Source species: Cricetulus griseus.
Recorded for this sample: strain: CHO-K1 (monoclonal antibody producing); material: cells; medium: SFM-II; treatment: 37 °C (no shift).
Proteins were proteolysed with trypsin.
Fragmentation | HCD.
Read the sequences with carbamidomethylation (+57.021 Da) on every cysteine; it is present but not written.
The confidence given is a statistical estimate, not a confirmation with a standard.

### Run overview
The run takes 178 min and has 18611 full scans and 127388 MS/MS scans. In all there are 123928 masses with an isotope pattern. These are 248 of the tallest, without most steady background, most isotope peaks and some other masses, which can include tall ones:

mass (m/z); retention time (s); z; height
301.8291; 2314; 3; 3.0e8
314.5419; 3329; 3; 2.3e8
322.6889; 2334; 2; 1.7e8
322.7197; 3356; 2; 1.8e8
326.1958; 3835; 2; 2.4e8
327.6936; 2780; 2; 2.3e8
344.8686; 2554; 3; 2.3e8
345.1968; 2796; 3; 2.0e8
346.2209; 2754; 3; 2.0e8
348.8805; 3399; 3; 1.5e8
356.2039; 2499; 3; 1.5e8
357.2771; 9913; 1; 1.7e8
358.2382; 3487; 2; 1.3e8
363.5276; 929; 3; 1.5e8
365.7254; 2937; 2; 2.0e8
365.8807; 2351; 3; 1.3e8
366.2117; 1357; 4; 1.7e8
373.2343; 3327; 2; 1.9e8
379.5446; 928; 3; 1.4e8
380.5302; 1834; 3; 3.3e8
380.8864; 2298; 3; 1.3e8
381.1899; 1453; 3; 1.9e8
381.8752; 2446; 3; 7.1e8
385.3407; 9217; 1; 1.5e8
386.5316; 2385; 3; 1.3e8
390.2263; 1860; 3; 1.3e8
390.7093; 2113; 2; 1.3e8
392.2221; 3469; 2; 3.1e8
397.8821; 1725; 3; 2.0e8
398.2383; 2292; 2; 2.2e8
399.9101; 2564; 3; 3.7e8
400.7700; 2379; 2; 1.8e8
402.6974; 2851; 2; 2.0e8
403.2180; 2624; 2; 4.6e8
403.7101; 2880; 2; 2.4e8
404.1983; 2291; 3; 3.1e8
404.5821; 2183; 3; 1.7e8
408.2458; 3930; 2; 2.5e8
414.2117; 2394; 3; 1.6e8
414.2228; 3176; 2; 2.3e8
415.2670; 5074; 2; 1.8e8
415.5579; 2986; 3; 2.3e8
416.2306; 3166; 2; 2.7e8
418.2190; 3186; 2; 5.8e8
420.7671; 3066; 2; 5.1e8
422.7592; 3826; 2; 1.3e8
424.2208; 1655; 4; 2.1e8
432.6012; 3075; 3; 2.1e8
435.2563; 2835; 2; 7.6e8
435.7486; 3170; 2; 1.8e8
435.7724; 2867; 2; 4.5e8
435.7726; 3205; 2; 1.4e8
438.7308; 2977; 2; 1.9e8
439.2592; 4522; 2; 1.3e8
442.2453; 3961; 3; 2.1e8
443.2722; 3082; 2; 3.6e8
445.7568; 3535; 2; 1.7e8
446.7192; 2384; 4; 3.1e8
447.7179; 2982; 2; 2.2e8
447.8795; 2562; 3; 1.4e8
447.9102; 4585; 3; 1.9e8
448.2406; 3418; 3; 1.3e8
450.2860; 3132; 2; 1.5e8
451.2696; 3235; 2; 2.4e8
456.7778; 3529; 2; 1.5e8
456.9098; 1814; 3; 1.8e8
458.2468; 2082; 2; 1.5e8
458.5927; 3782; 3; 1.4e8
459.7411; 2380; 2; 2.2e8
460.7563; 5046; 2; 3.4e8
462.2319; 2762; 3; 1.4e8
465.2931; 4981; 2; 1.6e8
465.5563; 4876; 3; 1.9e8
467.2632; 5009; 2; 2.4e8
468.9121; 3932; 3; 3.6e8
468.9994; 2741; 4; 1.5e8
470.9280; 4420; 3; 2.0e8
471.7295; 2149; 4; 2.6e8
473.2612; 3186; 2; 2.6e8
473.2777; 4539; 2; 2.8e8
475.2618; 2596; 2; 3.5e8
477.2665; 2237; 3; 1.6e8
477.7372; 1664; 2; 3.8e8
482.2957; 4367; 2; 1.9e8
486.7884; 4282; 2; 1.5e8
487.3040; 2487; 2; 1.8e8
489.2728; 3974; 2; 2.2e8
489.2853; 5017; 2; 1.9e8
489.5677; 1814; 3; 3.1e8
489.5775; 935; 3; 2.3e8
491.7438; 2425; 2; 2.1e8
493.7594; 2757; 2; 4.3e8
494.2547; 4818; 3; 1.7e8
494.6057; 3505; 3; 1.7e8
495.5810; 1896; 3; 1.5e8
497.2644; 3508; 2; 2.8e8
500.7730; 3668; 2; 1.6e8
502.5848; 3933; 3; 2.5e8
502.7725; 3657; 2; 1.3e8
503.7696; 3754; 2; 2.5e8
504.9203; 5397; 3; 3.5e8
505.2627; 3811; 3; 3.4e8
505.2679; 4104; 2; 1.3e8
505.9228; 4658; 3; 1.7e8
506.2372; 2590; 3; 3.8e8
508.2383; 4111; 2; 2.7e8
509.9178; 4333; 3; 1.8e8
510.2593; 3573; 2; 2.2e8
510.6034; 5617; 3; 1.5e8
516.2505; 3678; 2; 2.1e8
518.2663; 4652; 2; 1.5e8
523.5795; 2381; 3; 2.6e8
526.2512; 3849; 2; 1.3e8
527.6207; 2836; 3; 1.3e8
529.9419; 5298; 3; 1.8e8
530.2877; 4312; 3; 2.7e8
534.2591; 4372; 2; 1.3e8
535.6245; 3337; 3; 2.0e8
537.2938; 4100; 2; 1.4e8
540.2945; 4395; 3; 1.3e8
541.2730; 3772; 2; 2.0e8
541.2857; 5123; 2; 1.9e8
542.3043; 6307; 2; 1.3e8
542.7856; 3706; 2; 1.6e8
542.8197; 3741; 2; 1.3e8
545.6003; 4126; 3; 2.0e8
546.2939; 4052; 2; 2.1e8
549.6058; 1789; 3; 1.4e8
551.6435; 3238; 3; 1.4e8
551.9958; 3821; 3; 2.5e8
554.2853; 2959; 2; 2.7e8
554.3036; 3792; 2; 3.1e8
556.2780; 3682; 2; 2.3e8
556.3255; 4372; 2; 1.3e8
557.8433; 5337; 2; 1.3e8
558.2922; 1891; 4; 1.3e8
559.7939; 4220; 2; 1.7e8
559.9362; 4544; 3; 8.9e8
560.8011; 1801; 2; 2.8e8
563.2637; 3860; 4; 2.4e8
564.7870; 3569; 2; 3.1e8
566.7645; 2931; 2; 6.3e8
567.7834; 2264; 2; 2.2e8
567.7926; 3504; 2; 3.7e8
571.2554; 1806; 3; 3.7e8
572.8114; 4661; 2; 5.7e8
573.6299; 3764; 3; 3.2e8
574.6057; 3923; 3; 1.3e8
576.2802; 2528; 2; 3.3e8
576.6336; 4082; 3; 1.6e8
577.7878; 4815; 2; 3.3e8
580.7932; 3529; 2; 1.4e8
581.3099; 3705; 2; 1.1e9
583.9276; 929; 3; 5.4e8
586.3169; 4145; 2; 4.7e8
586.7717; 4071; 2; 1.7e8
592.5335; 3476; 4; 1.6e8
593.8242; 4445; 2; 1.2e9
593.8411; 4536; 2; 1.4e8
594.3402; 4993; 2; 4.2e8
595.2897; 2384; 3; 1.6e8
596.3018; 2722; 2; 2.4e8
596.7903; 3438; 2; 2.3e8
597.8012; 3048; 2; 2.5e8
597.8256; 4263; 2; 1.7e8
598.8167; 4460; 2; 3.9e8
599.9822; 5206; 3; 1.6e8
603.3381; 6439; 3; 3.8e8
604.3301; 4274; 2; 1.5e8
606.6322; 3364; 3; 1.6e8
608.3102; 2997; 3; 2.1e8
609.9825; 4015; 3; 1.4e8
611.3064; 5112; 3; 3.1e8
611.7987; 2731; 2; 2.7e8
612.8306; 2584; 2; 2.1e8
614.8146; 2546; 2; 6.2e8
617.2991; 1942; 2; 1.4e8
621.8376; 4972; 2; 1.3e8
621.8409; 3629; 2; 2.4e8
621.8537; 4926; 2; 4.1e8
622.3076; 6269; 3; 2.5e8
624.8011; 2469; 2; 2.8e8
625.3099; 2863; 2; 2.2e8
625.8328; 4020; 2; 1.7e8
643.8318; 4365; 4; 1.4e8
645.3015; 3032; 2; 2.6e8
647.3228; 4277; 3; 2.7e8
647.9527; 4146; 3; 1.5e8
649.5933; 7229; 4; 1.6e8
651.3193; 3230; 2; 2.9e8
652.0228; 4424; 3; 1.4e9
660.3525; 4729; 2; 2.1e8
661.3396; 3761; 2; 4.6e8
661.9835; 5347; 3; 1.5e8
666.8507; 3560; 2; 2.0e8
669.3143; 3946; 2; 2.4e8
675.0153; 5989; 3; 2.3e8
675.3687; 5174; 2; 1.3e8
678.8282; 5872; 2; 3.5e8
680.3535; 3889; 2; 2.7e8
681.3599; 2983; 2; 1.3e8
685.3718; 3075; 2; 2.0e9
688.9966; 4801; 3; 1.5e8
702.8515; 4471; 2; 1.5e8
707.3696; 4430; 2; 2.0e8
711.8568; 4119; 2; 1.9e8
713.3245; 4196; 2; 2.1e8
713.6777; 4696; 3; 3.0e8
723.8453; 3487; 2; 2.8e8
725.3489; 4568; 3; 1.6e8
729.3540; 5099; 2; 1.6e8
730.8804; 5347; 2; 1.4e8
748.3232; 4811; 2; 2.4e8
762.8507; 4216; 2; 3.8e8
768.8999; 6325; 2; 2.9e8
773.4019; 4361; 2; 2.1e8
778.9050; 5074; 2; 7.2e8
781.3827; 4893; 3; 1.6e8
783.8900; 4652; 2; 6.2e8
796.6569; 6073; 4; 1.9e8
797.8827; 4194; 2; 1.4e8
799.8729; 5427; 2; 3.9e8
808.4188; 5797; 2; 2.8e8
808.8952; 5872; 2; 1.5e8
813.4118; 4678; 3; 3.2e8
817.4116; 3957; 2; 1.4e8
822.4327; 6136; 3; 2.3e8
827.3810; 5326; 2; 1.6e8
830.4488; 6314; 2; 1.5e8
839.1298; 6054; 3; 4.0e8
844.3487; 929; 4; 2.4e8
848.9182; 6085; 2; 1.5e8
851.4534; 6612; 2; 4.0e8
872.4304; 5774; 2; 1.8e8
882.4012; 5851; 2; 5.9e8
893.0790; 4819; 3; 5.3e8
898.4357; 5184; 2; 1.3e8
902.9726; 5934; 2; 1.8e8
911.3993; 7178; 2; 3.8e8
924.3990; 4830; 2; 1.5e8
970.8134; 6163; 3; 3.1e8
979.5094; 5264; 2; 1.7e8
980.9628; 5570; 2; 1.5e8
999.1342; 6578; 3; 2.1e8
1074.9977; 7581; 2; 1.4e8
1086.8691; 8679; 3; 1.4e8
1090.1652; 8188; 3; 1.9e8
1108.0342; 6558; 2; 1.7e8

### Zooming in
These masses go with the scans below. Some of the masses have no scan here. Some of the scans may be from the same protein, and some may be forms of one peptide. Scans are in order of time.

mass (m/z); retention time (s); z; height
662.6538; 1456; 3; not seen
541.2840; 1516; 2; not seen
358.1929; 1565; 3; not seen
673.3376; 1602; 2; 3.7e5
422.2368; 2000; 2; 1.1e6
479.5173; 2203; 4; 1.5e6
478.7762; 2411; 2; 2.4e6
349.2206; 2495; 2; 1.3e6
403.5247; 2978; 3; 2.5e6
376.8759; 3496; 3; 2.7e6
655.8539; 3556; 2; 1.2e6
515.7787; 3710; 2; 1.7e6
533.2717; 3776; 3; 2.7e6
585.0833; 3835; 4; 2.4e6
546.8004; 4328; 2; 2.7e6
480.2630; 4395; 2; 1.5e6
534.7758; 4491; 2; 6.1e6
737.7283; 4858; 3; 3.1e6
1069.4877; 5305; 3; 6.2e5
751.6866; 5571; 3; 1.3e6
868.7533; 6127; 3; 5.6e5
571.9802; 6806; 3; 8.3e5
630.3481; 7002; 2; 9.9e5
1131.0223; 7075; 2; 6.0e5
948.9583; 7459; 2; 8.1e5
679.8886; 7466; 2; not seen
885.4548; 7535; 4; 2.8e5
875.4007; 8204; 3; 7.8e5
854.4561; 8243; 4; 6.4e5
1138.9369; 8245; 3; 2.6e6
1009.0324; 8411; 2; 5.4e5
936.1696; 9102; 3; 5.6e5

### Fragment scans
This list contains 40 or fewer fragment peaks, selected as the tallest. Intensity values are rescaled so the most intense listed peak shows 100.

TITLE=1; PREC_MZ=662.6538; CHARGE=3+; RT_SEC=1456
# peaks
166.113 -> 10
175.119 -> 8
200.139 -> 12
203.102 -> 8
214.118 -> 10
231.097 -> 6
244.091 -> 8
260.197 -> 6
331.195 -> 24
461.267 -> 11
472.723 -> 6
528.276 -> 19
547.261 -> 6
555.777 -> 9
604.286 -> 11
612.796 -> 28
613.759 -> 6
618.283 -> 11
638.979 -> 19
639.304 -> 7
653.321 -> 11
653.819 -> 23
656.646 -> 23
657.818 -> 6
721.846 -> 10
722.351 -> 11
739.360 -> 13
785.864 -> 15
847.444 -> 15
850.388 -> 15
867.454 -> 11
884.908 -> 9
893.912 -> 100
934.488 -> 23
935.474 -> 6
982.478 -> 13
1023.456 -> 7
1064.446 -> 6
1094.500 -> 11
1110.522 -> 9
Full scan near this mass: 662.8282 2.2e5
Assignment: AKSEQQLQEEEEPERR - 99%
Assignments: 893.912 = y14++, 656.646 = p-H2O+++, 638.979 = y15+++, 850.388 = y13++, 200.139 = b2, 722.351 = y11++ iso1, 166.113 = y2++, 721.846 = y11++, 884.908 = y14-H2O++, 175.119 = y1, 472.723 = y7++, 657.818 = y10++

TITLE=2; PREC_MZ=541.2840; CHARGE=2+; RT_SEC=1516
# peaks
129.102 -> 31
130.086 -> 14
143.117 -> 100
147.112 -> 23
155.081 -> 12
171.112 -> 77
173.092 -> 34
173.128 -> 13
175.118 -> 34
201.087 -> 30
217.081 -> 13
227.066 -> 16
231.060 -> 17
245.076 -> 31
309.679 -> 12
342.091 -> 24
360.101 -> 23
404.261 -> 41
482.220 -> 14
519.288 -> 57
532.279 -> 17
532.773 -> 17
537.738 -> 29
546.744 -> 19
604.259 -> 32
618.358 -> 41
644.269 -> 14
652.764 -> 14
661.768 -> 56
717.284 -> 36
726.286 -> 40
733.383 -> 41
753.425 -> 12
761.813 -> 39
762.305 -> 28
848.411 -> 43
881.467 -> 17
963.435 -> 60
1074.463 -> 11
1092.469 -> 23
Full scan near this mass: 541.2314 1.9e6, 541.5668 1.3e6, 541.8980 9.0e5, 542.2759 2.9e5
Assignment: not identified

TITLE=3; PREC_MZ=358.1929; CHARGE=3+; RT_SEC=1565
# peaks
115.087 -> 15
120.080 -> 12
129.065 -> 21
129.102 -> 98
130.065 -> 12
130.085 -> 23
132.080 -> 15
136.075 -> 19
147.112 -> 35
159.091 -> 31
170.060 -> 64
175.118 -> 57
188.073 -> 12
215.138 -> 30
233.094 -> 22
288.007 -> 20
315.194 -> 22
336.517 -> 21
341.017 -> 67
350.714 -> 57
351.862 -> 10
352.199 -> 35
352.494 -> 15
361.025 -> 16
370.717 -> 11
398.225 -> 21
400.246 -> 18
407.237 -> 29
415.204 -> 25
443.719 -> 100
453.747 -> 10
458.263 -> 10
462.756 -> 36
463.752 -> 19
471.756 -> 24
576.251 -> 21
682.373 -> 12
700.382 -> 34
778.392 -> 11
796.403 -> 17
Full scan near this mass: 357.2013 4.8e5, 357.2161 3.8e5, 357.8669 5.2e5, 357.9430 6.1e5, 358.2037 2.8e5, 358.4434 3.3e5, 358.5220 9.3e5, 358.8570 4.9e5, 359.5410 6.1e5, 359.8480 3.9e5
Assignment: no confident match

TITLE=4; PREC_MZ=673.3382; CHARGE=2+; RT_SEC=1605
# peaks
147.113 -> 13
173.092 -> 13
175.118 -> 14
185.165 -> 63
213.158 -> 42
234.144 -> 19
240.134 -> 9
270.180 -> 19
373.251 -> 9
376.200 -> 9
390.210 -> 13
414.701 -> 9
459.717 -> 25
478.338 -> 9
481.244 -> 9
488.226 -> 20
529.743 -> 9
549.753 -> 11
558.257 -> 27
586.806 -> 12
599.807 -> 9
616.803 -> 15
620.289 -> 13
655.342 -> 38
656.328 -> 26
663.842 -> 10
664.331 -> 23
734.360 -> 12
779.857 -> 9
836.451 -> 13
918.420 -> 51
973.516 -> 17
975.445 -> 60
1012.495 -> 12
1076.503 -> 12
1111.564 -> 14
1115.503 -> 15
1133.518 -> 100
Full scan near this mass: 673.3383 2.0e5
Assignment: IVGTGPSNTESQR - 99%
Assignments: 1133.518 = y11, 185.165 = a2, 975.445 = y9, 918.420 = y8, 213.158 = b2, 558.257 = y11-H2O++, 459.717 = y8++, 664.331 = p-H2O++, 488.226 = y9++, 270.180 = b3, 1115.503 = y11-H2O, 616.803 = y12++, 175.118 = y1, 390.210 = y3, 620.289 = y5, 1076.503 = y10, 529.743 = y10-H2O++

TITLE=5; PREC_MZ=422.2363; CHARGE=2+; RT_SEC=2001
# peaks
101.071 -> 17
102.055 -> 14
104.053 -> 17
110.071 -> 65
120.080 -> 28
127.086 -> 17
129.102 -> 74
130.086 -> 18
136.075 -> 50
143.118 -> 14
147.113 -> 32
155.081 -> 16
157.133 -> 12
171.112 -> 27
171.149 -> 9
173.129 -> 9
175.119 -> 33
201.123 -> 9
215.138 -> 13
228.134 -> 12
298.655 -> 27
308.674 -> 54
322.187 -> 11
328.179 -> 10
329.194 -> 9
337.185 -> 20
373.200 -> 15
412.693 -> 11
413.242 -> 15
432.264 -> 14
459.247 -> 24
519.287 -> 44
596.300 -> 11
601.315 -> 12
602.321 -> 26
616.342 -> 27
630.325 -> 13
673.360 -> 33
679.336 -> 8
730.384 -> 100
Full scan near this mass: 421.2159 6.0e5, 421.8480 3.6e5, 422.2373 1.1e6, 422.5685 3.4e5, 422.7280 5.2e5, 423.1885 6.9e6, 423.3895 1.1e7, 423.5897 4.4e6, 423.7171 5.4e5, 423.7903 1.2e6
Assignment: LGGPSGSLR - 99%
Assignments: 730.384 = y8, 308.674 = y6++, 519.287 = y5, 175.119 = y1, 673.360 = y7, 616.342 = y6, 171.112 = b2, 337.185 = y7++, 127.086 = GP-CO internal, 155.081 = GP internal, 143.118 = a2, 228.134 = b3, 328.179 = y7-H2O++, 173.129 = SL-CO internal, 201.123 = SL internal

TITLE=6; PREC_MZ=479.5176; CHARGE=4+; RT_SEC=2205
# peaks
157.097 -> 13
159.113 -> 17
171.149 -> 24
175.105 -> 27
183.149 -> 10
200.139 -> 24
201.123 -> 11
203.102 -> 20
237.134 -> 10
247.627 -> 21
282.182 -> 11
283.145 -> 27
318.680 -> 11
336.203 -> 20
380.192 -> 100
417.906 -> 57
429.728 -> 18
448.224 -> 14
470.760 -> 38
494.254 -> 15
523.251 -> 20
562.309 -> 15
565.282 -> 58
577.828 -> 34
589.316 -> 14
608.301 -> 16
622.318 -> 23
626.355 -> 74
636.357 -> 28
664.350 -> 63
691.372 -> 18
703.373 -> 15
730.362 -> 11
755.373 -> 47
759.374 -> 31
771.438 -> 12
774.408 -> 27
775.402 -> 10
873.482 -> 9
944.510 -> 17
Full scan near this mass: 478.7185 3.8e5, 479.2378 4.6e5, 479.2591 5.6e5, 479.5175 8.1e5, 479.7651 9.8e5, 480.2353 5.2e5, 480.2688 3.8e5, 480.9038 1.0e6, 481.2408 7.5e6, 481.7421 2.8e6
Assignment: RHEAAVPPLAVASSRPEK - 99%
Assignments: 626.355 = y12++, 664.350 = b6, 565.282 = b5, 417.906 = y12+++, 577.828 = y11++, 636.357 = a6, 283.145 = b5++, 774.408 = y7, 247.627 = b4++, 203.102 = b3-H2O++, 429.728 = b8++, 944.510 = y9, 703.373 = y6, 282.182 = PLA internal, 873.482 = y8

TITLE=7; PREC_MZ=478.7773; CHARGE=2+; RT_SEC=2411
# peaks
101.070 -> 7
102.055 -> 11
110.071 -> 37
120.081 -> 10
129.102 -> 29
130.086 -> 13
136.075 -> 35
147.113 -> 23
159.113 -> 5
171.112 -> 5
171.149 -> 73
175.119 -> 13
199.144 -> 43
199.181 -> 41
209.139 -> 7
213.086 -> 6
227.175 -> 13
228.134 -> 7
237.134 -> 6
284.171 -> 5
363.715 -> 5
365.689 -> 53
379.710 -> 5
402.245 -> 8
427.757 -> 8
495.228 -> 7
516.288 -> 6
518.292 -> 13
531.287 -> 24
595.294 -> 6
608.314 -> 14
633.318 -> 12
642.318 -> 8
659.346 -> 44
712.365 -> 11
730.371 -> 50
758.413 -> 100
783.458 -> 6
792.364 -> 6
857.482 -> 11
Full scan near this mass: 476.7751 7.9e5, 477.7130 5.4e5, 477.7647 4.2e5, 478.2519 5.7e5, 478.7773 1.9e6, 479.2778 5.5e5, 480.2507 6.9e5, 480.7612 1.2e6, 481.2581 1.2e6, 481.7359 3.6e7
Assignment: VVVQENLR - 99%
Assignments: 758.413 = y6, 171.149 = a2, 659.346 = y5, 199.144 = b2, 531.287 = y4, 175.119 = y1, 857.482 = y7, 102.055 = imm(E), 402.245 = y3, 642.318 = y5-NH3, 228.134 = VQ internal, 101.070 = imm(Q), 379.710 = y6++

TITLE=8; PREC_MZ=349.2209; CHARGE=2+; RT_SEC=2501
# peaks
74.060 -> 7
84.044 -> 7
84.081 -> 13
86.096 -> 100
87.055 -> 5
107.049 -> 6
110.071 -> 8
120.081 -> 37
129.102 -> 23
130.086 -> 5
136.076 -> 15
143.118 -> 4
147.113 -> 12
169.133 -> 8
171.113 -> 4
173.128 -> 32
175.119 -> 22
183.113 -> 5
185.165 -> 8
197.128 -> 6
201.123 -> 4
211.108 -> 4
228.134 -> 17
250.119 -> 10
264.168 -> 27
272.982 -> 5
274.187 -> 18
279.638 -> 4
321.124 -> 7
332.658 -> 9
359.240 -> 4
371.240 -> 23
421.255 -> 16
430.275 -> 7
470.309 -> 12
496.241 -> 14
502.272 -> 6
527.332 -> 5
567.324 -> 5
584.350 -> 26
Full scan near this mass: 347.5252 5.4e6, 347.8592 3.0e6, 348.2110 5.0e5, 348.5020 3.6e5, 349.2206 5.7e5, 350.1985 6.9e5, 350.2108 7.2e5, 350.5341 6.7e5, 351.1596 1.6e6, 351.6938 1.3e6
Assignment: LGPAALR - 98%
Assignments: 86.096 = imm(L/I), 264.168 = y5++, 584.350 = y6, 175.119 = y1, 430.275 = y4, 527.332 = y5, 567.324 = y6-NH3, 359.240 = y3, 171.113 = b2, 143.118 = a2

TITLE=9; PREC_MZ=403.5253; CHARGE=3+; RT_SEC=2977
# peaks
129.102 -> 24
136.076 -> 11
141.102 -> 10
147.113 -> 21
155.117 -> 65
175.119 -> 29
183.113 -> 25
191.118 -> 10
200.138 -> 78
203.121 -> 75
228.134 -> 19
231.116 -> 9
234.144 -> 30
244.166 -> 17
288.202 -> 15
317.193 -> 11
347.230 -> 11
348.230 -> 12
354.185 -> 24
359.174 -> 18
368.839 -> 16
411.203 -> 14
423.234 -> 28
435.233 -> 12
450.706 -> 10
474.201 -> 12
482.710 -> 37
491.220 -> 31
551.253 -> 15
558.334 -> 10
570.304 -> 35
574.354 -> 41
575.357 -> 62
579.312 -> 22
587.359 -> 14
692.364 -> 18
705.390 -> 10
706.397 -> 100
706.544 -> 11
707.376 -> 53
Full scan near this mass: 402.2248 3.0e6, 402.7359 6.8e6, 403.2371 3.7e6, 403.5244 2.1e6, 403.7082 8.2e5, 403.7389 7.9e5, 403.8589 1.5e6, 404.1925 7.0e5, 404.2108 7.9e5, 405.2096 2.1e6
Assignment: NICNHFFTR - 99%
Assignments: 200.138 = a2, 482.710 = y7-NH3++, 570.304 = y4, 491.220 = y7++, 175.119 = y1, 423.234 = y3, 354.185 = y5++, 228.134 = b2, 411.203 = y6++

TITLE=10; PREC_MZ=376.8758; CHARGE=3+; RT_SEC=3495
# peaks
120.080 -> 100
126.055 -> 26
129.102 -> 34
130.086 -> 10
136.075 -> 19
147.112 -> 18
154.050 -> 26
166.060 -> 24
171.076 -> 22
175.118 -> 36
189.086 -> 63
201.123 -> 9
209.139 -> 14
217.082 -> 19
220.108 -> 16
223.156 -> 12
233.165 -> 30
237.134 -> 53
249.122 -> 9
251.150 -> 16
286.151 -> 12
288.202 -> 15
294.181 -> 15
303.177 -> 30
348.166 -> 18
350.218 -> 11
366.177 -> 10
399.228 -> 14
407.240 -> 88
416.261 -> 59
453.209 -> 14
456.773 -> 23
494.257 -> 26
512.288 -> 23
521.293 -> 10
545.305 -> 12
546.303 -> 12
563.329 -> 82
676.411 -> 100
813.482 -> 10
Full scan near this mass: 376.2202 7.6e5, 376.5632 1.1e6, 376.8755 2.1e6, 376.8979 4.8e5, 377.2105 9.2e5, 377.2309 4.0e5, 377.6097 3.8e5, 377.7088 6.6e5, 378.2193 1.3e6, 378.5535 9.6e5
Assignment: SEVHLFLQR - 99%
Assignments: 676.411 = y5, 120.080 = imm(F), 407.240 = y6++, 563.329 = y4, 189.086 = a2, 416.261 = y3, 237.134 = VH internal, 175.118 = y1, 303.177 = y2, 456.773 = y7++, 512.288 = y8-H2O++, 217.082 = b2, 348.166 = EVH-H2O internal, 251.150 = HL internal, 453.209 = b4, 209.139 = VH-CO internal, 546.303 = y4-NH3, 223.156 = HL-CO internal, 286.151 = y2-NH3, 350.218 = VHL internal, 521.293 = y8++, 366.177 = EVH internal

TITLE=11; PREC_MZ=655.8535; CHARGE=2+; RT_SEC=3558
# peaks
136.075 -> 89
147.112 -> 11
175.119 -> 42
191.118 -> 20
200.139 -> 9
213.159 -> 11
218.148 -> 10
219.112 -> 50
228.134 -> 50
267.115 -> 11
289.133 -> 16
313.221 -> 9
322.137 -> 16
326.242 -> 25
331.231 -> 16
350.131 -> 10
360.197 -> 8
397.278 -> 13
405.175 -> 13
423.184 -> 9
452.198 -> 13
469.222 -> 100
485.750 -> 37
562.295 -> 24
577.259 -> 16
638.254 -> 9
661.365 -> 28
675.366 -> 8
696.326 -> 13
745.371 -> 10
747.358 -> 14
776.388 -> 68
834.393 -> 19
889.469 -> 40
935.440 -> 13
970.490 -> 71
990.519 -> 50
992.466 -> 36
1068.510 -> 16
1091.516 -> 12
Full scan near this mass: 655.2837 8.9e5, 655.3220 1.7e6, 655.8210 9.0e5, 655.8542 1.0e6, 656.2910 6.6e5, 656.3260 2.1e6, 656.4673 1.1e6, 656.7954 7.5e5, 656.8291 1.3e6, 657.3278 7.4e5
Assignment: GGILPQNIQDQK - 90%
Assignments: 970.490 = y8, 228.134 = b3, 485.750 = y8++, 147.112 = y1, 745.371 = y6, 200.139 = a3

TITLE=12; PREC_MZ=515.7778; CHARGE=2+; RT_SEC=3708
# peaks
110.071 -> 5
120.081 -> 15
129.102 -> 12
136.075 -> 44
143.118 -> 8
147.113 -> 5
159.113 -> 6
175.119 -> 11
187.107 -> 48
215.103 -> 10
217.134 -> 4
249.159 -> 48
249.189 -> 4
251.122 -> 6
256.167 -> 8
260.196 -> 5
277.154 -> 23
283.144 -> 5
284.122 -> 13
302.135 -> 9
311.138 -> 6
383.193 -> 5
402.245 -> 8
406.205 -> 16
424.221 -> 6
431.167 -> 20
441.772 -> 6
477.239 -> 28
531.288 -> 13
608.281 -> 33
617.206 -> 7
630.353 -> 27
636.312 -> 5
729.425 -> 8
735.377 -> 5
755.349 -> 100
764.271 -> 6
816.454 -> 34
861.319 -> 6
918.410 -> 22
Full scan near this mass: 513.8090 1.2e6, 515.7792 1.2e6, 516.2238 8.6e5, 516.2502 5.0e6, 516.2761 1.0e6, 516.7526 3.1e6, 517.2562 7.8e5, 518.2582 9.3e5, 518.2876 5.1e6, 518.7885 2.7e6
Assignment: DVSVVEGGLR - 99%
Assignments: 187.107 = a2, 816.454 = y8, 630.353 = y6, 284.122 = b3-H2O, 531.288 = y5, 175.119 = y1, 215.103 = b2, 302.135 = b3, 729.425 = y7, 402.245 = y4, 383.193 = b4-H2O
Apparently also in the isolation window: IYFMAGSSR (2+, m/z 516.25): 277.154 = b2, 406.205 = y4, 424.221 = b3, 477.239 = y5, 608.281 = y6, 755.349 = y7, 918.410 = y8

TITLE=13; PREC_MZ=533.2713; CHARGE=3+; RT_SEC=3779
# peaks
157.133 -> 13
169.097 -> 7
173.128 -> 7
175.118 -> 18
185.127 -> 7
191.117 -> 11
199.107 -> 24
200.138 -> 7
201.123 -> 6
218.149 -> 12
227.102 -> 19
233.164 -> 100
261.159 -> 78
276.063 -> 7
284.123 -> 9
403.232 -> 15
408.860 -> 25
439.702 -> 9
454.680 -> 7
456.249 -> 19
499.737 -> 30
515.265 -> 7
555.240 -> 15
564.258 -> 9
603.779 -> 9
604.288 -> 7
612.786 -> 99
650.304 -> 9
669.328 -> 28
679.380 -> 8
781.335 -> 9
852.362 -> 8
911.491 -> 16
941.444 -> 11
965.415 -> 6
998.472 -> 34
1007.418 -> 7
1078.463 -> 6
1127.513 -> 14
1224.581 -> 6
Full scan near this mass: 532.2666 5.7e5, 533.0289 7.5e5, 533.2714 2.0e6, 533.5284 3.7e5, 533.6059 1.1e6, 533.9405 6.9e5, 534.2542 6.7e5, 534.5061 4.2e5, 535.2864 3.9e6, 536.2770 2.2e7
Assignment: LFLPEGPCEHTVAK - 90%
Assignments: 233.164 = a2, 612.786 = y11++, 261.159 = b2, 998.472 = y9, 499.737 = y9++, 669.328 = y12++, 408.860 = y11+++, 199.107 = PE-CO internal, 227.102 = PE internal, 1127.513 = y10, 218.149 = y2, 941.444 = y8, 284.123 = PEG internal, 564.258 = y10++, 603.779 = y11-H2O++, 200.138 = y2-H2O, 201.123 = y2-NH3, 1224.581 = y11

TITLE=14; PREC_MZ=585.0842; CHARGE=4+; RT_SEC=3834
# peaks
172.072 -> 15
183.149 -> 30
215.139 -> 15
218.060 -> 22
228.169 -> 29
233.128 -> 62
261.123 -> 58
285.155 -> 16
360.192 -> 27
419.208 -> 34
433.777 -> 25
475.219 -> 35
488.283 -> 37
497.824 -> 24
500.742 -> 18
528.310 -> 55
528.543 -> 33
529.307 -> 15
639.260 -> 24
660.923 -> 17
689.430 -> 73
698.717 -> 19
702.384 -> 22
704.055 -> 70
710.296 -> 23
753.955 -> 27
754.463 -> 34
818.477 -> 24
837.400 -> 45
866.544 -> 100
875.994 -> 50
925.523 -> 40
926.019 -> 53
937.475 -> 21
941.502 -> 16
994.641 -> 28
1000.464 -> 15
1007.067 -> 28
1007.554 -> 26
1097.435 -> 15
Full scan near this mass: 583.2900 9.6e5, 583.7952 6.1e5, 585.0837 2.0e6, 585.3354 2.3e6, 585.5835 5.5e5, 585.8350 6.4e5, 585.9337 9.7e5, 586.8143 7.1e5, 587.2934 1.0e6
Assignment: KVPYVDEEGNLVKPLKPNGIK - 99%
Assignments: 866.544 = y8, 689.430 = y13++, 704.055 = y19+++, 233.128 = PY-CO internal, 261.123 = PY internal, 528.310 = y5, 926.019 = y17++ iso1, 875.994 = y16++, 925.523 = y17++, 488.283 = b4, 475.219 = PYVD internal, 754.463 = y14++ iso1, 228.169 = b2, 1007.067 = y18++, 994.641 = y9, 753.955 = y14++, 360.192 = VPY internal, 433.777 = y8++, 497.824 = y9++, 818.477 = y15++, 702.384 = b6, 500.742 = b9-NH3++, 660.923 = y12++, 285.155 = GNL internal, 1000.464 = b9-NH3, 172.072 = GN internal

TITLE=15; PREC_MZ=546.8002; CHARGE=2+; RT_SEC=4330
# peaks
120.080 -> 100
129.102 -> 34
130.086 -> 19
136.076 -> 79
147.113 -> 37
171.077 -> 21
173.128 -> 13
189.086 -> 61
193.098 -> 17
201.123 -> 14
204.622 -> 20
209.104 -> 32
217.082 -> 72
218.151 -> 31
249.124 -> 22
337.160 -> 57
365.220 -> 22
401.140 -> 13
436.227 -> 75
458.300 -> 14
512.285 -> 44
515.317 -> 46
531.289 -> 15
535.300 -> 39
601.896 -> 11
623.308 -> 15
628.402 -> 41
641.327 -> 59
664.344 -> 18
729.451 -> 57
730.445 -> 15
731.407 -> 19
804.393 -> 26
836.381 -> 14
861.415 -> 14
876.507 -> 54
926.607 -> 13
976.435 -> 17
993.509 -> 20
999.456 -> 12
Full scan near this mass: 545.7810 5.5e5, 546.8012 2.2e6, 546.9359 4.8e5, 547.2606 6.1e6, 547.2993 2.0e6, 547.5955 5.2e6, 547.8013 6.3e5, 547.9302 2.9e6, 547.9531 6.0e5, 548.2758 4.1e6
Assignment: SEFTLGPTIK - 99%
Assignments: 120.080 = imm(F), 217.082 = b2, 189.086 = a2, 729.451 = y7, 515.317 = y5, 628.402 = y6, 147.113 = y1, 129.102 = y1-H2O, 130.086 = y1-NH3, 458.300 = y4

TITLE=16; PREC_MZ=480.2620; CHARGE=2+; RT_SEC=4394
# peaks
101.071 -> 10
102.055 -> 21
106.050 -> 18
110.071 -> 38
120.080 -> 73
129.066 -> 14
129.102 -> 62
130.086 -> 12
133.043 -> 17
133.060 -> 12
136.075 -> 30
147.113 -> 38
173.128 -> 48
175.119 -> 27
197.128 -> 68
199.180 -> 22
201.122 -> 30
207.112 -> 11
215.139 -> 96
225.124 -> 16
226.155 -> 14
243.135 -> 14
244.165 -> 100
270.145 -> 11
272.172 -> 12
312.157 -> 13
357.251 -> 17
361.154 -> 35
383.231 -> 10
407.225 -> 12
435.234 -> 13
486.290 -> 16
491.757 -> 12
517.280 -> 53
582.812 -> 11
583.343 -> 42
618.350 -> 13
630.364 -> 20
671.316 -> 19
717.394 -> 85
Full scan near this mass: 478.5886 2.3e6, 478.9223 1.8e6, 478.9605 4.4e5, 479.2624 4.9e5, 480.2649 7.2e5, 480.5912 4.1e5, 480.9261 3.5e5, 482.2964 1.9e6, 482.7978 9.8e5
Assignment: EISLCIPK - 99%
Assignments: 244.165 = y2, 215.139 = a2, 717.394 = y6, 129.102 = y1-H2O, 517.280 = y4, 173.128 = IS-CO internal, 147.113 = y1, 361.154 = SLC internal, 201.122 = IS internal, 102.055 = a1, 630.364 = y5, 133.043 = imm(C(cam)), 357.251 = y3, 225.124 = b2-H2O, 226.155 = y2-H2O, 243.135 = b2, 312.157 = b3-H2O, 407.225 = y7-NH3++, 130.086 = y1-NH3

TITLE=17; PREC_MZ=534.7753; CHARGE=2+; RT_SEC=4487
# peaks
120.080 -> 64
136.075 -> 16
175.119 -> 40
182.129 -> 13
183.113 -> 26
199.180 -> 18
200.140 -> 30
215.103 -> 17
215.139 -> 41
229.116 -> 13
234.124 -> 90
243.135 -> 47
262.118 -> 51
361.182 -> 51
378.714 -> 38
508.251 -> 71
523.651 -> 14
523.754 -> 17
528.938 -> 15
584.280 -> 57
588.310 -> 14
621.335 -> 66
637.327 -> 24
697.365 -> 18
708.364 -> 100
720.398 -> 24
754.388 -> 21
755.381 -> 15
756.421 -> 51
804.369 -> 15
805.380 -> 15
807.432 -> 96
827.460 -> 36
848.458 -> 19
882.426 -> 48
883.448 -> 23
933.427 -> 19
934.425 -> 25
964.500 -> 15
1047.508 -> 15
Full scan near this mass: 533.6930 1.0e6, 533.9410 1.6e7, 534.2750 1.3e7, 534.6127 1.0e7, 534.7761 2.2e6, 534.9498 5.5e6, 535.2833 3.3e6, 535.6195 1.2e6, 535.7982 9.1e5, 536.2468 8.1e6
Assignment: NFVAFEVSR - 99%
Assignments: 708.364 = y6, 807.432 = y7, 234.124 = a2, 120.080 = imm(F), 361.182 = b3, 262.118 = b2, 175.119 = y1, 637.327 = y5
Apparently also in the isolation window: RPSENLGQVLFGER (3+, m/z 534.61): 508.251 = y4, 584.280 = b5, 621.335 = y5, 720.398 = y6, 848.458 = y7

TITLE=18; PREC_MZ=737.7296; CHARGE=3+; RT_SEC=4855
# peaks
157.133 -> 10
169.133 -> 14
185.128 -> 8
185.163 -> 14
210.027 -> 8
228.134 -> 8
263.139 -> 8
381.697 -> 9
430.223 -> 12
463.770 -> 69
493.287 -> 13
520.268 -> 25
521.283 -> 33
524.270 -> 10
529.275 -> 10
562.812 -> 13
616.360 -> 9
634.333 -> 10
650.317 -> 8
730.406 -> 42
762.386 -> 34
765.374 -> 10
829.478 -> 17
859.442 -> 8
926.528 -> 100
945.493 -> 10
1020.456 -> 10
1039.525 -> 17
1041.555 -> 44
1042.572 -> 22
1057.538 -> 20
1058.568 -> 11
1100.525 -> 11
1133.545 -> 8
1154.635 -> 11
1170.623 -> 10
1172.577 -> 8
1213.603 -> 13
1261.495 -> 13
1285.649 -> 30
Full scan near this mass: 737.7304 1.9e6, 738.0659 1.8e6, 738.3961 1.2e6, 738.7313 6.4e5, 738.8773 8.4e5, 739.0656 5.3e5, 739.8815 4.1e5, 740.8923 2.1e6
Assignment: LAQAHPSGPPTLDPVNDLQLK - 99%
Assignments: 926.528 = y8, 463.770 = y8++, 1041.555 = y9, 730.406 = y6, 762.386 = b8, 521.283 = b5, 1285.649 = b13, 520.268 = b11-H2O++, 1057.538 = b11, 829.478 = y7, 1039.525 = b11-H2O, 493.287 = a5, 430.223 = b9++, 1154.635 = y10, 529.275 = b11++, 157.133 = a2, 524.270 = PPTLD internal, 1170.623 = b12, 616.360 = y5, 381.697 = b8++, 859.442 = b9, 185.128 = b2

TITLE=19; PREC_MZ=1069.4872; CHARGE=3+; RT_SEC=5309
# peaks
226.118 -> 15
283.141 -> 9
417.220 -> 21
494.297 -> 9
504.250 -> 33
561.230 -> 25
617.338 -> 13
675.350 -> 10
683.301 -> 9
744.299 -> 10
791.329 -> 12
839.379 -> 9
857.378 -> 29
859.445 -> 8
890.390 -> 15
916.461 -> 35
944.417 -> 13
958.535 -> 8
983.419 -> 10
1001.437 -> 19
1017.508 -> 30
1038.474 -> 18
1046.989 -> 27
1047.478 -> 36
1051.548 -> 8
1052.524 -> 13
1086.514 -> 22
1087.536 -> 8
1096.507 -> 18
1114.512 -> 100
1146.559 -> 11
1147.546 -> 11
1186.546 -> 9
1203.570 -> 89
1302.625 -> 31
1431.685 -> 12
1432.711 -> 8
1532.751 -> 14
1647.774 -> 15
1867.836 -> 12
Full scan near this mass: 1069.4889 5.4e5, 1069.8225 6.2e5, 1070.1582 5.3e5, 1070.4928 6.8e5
Assignment: ESGAHDFISGLPQGYDTEVGETGNQLSGGQR - 99%
Assignments: 1114.512 = b11, 1203.570 = y12, 916.461 = y9, 504.250 = y5, 1302.625 = y13, 1017.508 = y10, 857.378 = b8, 1046.989 = y20++, 561.230 = PQGYD internal, 417.220 = y4, 1001.437 = b10, 1038.474 = y20-NH3++, 1096.507 = b11-H2O, 1647.774 = y16, 226.118 = PQ internal, 1532.751 = y15, 617.338 = y6, 944.417 = b9, 1431.685 = y14, 1867.836 = y18, 1146.559 = y11, 744.299 = b7, 983.419 = b10-H2O, 1186.546 = y12-NH3, 839.379 = b8-H2O, 283.141 = PQG internal, 859.445 = y8

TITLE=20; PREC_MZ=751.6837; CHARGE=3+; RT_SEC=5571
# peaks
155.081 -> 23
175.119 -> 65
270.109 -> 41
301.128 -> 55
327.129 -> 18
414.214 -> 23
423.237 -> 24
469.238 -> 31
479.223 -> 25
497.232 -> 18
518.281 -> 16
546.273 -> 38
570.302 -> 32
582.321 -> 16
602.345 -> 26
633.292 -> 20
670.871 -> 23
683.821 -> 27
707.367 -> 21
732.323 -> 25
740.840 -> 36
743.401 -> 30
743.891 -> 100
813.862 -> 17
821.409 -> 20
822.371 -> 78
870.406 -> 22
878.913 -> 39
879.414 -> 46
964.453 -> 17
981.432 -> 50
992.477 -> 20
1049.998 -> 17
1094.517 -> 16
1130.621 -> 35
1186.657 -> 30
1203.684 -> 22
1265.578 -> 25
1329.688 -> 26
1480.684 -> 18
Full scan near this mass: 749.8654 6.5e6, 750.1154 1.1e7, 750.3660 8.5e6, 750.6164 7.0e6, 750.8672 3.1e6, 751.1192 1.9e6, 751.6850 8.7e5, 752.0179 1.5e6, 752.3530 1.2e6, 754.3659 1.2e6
Against scan 9, the neutral mass is about 1044.48 Da heavier. Shared peaks include scan 9's y1, y3 and y4.
Assignment: GPDGGLLYNTGNICNHFFTR - 99%
Assignments: 822.371 = y13++, 175.119 = y1, 981.432 = y7, 879.414 = y14++ iso1, 270.109 = b3, 878.913 = y14++, 740.840 = y12++, 570.302 = y4, 469.238 = a6, 683.821 = y11++, 479.223 = b6-H2O, 1265.578 = y10, 732.323 = y12-NH3++, 423.237 = y3, 155.081 = b2, 870.406 = b9-NH3, 707.367 = y5, 821.409 = y6, 992.477 = y17++, 633.292 = y10++, 497.232 = b6, 327.129 = b4, 1480.684 = y12, 813.862 = y13-NH3++, 1049.998 = y18++, 1094.517 = y8

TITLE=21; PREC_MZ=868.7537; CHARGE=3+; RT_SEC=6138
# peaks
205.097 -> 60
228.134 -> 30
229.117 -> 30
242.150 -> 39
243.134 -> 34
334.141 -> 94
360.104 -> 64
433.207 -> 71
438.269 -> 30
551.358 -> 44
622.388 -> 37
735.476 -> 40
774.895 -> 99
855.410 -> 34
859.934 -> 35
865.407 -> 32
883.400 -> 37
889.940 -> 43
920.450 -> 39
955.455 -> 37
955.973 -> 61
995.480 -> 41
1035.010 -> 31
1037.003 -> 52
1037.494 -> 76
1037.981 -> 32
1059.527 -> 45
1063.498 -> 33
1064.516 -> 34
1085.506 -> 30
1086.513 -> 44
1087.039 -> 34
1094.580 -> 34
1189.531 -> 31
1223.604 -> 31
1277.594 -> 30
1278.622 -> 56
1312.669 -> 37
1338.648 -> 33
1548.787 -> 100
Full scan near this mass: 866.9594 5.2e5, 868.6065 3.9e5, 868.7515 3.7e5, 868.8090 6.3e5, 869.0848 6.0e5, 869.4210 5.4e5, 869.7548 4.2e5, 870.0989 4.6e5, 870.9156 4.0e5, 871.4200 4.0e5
Assignment: unassigned

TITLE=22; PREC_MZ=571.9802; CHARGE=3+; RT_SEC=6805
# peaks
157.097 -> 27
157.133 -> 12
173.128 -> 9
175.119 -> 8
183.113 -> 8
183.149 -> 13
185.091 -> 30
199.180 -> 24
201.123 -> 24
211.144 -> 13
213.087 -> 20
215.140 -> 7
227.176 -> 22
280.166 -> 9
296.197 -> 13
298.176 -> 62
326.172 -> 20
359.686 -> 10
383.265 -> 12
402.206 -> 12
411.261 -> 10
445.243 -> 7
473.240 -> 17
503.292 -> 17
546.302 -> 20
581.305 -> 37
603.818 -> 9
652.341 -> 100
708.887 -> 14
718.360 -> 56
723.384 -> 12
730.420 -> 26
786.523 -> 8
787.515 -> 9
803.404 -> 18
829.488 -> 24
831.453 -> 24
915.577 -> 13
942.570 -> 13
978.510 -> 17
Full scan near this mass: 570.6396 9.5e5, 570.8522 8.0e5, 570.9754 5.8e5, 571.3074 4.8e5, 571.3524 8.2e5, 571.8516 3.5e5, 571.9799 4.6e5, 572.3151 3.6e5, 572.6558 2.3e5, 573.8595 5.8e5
Assignment: SPLIPDLFIHGFTTR - 99%
Assignments: 652.341 = y11++, 298.176 = b3, 718.360 = y6, 581.305 = y5, 185.091 = b2, 157.097 = a2, 831.453 = y7, 199.180 = LI-CO internal, 227.176 = LI internal, 326.172 = IPD internal, 213.087 = PD internal, 546.302 = y9++, 473.240 = PDLF internal, 978.510 = y8, 708.887 = y12++, 183.149 = PL-CO internal, 211.144 = PL internal, 723.384 = PDLFIH internal, 383.265 = a4, 359.686 = y6++, 411.261 = b4, 280.166 = b3-H2O, 603.818 = y10++, 175.119 = y1

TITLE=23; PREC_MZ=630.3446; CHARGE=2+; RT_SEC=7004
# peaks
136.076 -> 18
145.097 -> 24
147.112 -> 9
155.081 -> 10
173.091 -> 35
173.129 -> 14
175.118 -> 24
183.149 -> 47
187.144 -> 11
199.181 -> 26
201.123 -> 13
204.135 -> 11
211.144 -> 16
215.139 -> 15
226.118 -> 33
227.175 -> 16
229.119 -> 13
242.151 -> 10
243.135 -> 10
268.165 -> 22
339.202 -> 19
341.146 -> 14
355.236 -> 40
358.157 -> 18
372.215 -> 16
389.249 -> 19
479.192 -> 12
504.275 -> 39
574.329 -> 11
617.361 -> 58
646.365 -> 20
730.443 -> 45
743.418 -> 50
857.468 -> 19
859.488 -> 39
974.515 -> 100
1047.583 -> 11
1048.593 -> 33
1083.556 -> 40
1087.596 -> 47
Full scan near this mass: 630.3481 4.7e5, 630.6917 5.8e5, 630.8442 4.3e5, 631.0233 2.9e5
Assignment: ATLDELLDTLR - 99%
Assignments: 974.515 = y8, 617.361 = y5, 1087.596 = y9, 730.443 = y6, 859.488 = y7, 504.275 = y4, 173.091 = b2, 175.118 = y1, 145.097 = a2, 268.165 = b3-H2O, 389.249 = y3, 358.157 = LDE internal, 215.139 = TL internal, 229.119 = LD internal, 201.123 = LD-CO internal, 187.144 = TL-CO internal, 155.081 = b2-H2O, 243.135 = EL internal
Apparently also in the isolation window: LIQIPQLPENPPNFLR (3+, m/z 630.36): 227.175 = b2, 355.236 = b3, 646.365 = y5, 743.418 = y6, 1083.556 = y9

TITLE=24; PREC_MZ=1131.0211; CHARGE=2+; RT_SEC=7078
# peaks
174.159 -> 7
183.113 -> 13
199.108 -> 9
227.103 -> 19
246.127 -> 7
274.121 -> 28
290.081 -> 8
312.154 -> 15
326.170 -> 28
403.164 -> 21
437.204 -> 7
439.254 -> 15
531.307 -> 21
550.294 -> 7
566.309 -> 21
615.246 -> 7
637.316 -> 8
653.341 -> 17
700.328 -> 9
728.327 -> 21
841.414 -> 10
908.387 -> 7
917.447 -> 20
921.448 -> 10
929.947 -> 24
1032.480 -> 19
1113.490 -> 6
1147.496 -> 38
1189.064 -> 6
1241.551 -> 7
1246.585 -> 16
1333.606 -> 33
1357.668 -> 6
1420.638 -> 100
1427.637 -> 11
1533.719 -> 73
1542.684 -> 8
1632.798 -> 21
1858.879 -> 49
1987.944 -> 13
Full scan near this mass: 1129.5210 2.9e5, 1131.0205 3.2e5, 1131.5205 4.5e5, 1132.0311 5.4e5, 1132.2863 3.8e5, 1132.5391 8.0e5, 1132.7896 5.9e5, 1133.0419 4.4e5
Assignment: LCEPEVLSSVDDTYSPFFR - 99%
Assignments: 1420.638 = y12, 1533.719 = y13, 1858.879 = y16, 1147.496 = y9, 1333.606 = y11, 326.170 = PEV internal, 274.121 = b2, 929.947 = y16++, 403.164 = b3, 566.309 = y4, 728.327 = b6, 1632.798 = y14, 917.447 = y7, 1032.480 = y8, 227.103 = EP internal, 653.341 = y5, 1246.585 = y10, 439.254 = PEVL internal, 1987.944 = y17, 1427.637 = b13-H2O, 841.414 = b7, 199.108 = EP-CO internal, 290.081 = CE internal, 246.127 = a2

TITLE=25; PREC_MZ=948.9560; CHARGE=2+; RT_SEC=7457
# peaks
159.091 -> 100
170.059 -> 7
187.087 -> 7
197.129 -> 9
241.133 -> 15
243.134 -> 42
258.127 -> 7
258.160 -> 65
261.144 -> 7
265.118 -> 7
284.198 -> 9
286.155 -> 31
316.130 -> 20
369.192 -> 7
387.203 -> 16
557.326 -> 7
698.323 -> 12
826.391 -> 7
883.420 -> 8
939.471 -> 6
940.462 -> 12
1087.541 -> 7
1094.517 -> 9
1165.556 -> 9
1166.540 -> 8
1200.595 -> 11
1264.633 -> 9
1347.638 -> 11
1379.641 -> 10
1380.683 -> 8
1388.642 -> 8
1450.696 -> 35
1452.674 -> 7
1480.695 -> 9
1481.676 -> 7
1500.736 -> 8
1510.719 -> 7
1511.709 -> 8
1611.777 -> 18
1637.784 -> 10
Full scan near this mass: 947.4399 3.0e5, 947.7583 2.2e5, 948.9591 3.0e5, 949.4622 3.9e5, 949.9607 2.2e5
Assignment: WVTYFNKPDIDAWEL - 99%
Assignments: 159.091 = imm(W), 258.160 = a2, 243.134 = y2-H2O, 1450.696 = b12, 286.155 = b2, 316.130 = WE internal, 1611.777 = y13, 387.203 = b3, 1200.595 = y10, 1264.633 = b10, 883.420 = b14++, 265.118 = TY internal, 1510.719 = y12, 369.192 = b3-H2O, 261.144 = y2, 939.471 = b7

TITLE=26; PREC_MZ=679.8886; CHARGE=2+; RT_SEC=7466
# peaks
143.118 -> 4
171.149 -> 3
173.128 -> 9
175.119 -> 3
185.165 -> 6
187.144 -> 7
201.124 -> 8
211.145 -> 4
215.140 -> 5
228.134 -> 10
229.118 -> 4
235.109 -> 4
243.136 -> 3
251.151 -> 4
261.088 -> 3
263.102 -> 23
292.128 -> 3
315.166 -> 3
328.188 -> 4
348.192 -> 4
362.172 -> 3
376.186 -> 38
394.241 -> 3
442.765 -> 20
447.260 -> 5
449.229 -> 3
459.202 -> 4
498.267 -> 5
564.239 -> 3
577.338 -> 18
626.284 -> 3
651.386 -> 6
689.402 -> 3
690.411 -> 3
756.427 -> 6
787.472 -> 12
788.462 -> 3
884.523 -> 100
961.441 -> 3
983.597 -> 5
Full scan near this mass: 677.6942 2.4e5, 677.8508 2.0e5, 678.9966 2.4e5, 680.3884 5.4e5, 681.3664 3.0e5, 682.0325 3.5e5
Assignment: FDIVPPLPFVSK - 99%
Assignments: 884.523 = y8, 376.186 = b3, 263.102 = b2, 442.765 = y8++, 577.338 = y5, 787.472 = y7, 201.124 = DI-CO internal, 651.386 = PPLPFV internal, 983.597 = y9, 235.109 = a2, 211.145 = PL internal, 229.118 = DI internal, 328.188 = DIV internal, 348.192 = a3, 394.241 = y7++, 690.411 = y6

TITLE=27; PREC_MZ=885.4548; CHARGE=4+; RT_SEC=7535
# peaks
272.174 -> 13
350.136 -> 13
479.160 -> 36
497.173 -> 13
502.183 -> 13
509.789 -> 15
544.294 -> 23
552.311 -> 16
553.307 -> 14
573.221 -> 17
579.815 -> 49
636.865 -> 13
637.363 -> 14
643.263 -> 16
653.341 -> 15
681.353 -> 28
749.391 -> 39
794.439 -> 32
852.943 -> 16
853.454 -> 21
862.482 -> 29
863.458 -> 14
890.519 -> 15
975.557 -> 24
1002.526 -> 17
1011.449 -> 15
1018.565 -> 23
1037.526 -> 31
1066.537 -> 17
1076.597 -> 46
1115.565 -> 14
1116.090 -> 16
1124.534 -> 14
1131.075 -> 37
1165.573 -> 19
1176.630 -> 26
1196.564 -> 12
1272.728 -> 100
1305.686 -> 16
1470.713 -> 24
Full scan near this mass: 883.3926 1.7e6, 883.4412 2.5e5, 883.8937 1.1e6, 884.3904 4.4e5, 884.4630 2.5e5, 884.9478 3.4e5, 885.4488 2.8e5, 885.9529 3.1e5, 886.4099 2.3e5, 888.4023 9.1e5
Assignment: ESLLKPATEINEPTTHQLEEIQNEIETYLR - 60%
Assignments: 1131.075 = b20++, 794.439 = y6, 1037.526 = y8, 681.353 = y5, 1165.573 = y9, 1066.537 = b19++, 552.311 = y4

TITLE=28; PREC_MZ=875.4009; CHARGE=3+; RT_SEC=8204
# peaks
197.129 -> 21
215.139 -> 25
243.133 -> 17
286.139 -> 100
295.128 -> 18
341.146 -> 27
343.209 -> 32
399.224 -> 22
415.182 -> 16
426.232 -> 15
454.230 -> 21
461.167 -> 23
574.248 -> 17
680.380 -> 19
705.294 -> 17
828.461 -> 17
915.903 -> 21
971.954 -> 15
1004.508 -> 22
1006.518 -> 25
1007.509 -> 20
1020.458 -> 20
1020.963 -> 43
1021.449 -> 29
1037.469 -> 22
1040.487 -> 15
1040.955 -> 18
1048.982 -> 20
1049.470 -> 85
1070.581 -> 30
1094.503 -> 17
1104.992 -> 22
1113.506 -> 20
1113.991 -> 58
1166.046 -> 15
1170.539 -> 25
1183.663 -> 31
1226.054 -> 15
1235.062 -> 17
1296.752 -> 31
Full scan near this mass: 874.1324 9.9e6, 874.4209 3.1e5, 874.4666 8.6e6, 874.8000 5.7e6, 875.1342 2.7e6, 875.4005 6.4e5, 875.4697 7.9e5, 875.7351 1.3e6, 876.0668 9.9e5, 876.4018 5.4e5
Assignment: unidentified

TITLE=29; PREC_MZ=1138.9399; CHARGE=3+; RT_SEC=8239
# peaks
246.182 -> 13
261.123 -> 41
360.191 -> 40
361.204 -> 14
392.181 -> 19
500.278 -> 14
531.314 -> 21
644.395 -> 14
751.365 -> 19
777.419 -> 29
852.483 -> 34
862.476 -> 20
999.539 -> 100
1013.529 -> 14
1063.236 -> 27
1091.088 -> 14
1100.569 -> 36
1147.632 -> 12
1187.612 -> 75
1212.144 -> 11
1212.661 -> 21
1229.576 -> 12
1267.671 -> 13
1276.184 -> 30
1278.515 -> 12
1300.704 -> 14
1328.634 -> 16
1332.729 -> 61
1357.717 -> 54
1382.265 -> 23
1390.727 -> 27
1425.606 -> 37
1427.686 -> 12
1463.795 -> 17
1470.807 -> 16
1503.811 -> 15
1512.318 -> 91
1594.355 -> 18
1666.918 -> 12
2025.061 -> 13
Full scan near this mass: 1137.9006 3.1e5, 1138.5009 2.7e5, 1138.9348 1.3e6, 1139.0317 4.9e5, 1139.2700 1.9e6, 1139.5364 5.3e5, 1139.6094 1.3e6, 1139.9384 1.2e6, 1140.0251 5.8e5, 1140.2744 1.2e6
Assignment: DIYPYVIQELRPTLNELGISTPEELGLDKV - 99%
Assignments: 999.539 = y9, 1512.318 = y27++, 1187.612 = y11, 1332.729 = y24++, 1357.717 = y13, 261.123 = YP internal, 360.191 = PYV internal, 1100.569 = y10, 1276.184 = y23++, 1390.727 = b11, 1382.265 = y25++, 531.314 = y5, 392.181 = b3, 751.365 = b6, 1463.795 = y26++, 1470.807 = y14, 1503.811 = y27-NH3++, 1091.088 = y20++, 361.204 = y3, 500.278 = y9++, 1300.704 = y12, 644.395 = y6, 1267.671 = y23-NH3++, 246.182 = y2, 2025.061 = y19, 1147.632 = y21++, 1212.144 = y22++

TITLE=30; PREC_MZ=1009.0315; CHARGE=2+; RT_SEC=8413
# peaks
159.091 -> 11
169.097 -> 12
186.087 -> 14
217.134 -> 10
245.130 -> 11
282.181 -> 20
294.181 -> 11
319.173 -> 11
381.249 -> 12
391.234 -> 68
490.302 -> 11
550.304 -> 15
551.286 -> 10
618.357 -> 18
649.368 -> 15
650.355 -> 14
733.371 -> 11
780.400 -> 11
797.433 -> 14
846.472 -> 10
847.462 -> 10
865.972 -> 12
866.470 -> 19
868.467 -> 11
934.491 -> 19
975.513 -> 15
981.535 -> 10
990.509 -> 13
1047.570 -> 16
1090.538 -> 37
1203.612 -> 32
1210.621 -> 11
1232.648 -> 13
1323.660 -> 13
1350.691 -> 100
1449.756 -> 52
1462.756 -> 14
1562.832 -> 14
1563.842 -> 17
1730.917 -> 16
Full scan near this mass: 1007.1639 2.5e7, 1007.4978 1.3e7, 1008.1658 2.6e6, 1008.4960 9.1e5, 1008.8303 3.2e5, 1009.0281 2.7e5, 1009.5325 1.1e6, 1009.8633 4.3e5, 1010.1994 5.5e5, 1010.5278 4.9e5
Assignment: ANTPALVFLDEIDSVLGSR - 99%
Assignments: 1350.691 = y12, 1449.756 = y13, 1090.538 = y10, 1203.612 = y11, 282.181 = PAL internal, 866.470 = y16++ iso1, 618.357 = y6, 1563.842 = y14 iso1, 1730.917 = y16, 649.368 = b7-H2O, 975.513 = y9, 550.304 = b6-H2O, 1562.832 = y14, 186.087 = b2, 797.433 = b8-NH3, 650.355 = b7-NH3, 865.972 = y16++, 381.249 = PALV internal, 169.097 = PA internal, 319.173 = y3, 733.371 = y7, 551.286 = b6-NH3, 846.472 = y8

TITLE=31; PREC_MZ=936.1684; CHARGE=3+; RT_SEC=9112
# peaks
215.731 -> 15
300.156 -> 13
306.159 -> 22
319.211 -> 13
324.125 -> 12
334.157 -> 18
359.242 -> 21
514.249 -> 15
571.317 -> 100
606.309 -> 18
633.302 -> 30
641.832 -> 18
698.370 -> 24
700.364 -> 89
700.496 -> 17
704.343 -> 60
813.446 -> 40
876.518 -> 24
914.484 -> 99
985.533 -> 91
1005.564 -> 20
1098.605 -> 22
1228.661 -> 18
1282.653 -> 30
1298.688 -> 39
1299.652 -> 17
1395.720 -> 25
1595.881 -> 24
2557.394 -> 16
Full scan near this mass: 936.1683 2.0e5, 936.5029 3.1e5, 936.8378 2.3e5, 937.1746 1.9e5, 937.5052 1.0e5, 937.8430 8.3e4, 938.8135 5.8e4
Assignment: FWADLAPEPLAALLAELATLEPDALR - 99%
Assignments: 571.317 = y5, 914.484 = y8, 985.533 = y9, 700.364 = y6, 704.343 = b6, 813.446 = y7, 1298.688 = y12, 633.302 = b5, 1282.653 = b12, 1395.720 = b13, 1595.881 = y15, 306.159 = a2, 1098.605 = y10, 359.242 = y3, 334.157 = b2, 1228.661 = y24-NH3++, 300.156 = ADL internal

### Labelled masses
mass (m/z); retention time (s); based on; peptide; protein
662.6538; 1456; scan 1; AKSEQQLQEEEEPERR; Ralbp1
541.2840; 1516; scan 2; unlabelled; -
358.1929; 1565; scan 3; unlabelled; -
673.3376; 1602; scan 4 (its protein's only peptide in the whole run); IVGTGPSNTESQR; Magi3 (rests on one peptide)
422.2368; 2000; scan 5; LGGPSGSLR; Aspscr1
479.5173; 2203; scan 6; RHEAAVPPLAVASSRPEK; Zc3h14
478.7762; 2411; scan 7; VVVQENLR; Lacc1
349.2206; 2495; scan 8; LGPAALR; ATPase family gene 2 protein homolog B (A0A8C2MWX3)
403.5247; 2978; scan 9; NICNHFFTR; UDP-N-acetylhexosamine pyrophosphorylase-like protein 1 (G3IJB9)
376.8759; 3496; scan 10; SEVHLFLQR; Superkiller complex protein 2 (G3HZD7)
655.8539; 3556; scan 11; GGILPQNIQDQK; Lacc1
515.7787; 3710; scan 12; DVSVVEGGLR; Superkiller complex protein 2 (G3HZD7)
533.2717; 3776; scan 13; LFLPEGPCEHTVAK; Superkiller complex protein 2 (G3HZD7)
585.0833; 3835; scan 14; KVPYVDEEGNLVKPLKPNGIK; UDP-N-acetylhexosamine pyrophosphorylase-like protein 1 (G3IJB9)
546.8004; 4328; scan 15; SEFTLGPTIK; UDP-N-acetylhexosamine pyrophosphorylase-like protein 1 (G3IJB9)
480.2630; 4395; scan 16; EISLCIPK; Haus2
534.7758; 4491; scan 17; NFVAFEVSR; UDP-N-acetylhexosamine pyrophosphorylase-like protein 1 (G3IJB9)
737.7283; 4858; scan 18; LAQAHPSGPPTLDPVNDLQLK; Superkiller complex protein 2 (G3HZD7)
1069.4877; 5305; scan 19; ESGAHDFISGLPQGYDTEVGETGNQLSGGQR; Tap2
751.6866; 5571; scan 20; GPDGGLLYNTGNICNHFFTR; UDP-N-acetylhexosamine pyrophosphorylase-like protein 1 (G3IJB9)
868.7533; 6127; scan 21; unlabelled; -
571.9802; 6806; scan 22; SPLIPDLFIHGFTTR; Lacc1
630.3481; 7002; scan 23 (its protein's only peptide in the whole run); ATLDELLDTLR; Cep131 (rests on one peptide)
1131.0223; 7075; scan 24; LCEPEVLSSVDDTYSPFFR; Zc3h14
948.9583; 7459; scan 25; WVTYFNKPDIDAWEL; Cytochrome c oxidase subunit 5A, mitochondrial (A0A3L7HNP1)
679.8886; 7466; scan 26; FDIVPPLPFVSK; Haus2
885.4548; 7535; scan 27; ESLLKPATEINEPTTHQLEEIQNEIETYLR (uncertain); Lacc1, if the peptide is right
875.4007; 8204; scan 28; unlabelled; -
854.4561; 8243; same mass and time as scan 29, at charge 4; DIYPYVIQELRPTLNELGISTPEELGLDKV; Cytochrome c oxidase subunit 5A, mitochondrial (A0A3L7HNP1)
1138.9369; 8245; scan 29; DIYPYVIQELRPTLNELGISTPEELGLDKV; Cytochrome c oxidase subunit 5A, mitochondrial (A0A3L7HNP1)
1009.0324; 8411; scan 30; ANTPALVFLDEIDSVLGSR; ATPase family gene 2 protein homolog B (A0A8C2MWX3)
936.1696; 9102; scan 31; FWADLAPEPLAALLAELATLEPDALR; UDP-N-acetylhexosamine pyrophosphorylase-like protein 1 (G3IJB9)

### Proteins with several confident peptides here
- Scans 6 and 24: 2 peptides of Zinc finger CCCH domain-containing protein 14 (Zc3h14, A0A8C2M7M1). These scans cover residues 109-126 and 260-278 of its 736 residues.
- Scans 7, 11 and 22: 3 peptides of Purine nucleoside phosphorylase LACC1 (Lacc1, G3H846). These scans cover residues 180-194, 220-227 and 381-392 of its 427 residues. Scan 27 may belong here too.
- Scans 8 and 30: 2 peptides of ATPase family gene 2 protein homolog B (A0A8C2MWX3). These scans cover residues 88-94 and 613-631 of its 810 residues.
- Scans 9, 14, 15, 17, 20 and 31: 6 peptides of UDP-N-acetylhexosamine pyrophosphorylase-like protein 1 (I79_023952, G3IJB9). These scans cover residues 22-47, 170-179, 319-338, 360-380 and 410-418 of its 523 residues.
- Scans 10, 12, 13 and 18: 4 peptides of Superkiller complex protein 2 (I79_016437, G3HZD7). These scans cover residues 564-572, 873-886 and 938-968 of its 1316 residues.
- Scans 16 and 26: 2 peptides of HAUS augmin-like complex subunit 2 (Haus2, A0A8C2QI40). These scans cover residues 196-203 and 214-225 of its 234 residues.
- Scans 25 and 29: 2 peptides of Cytochrome c oxidase subunit 5A, mitochondrial (LOC100765757, A0A3L7HNP1). These scans cover residues 52-66 and 117-146 of its 146 residues.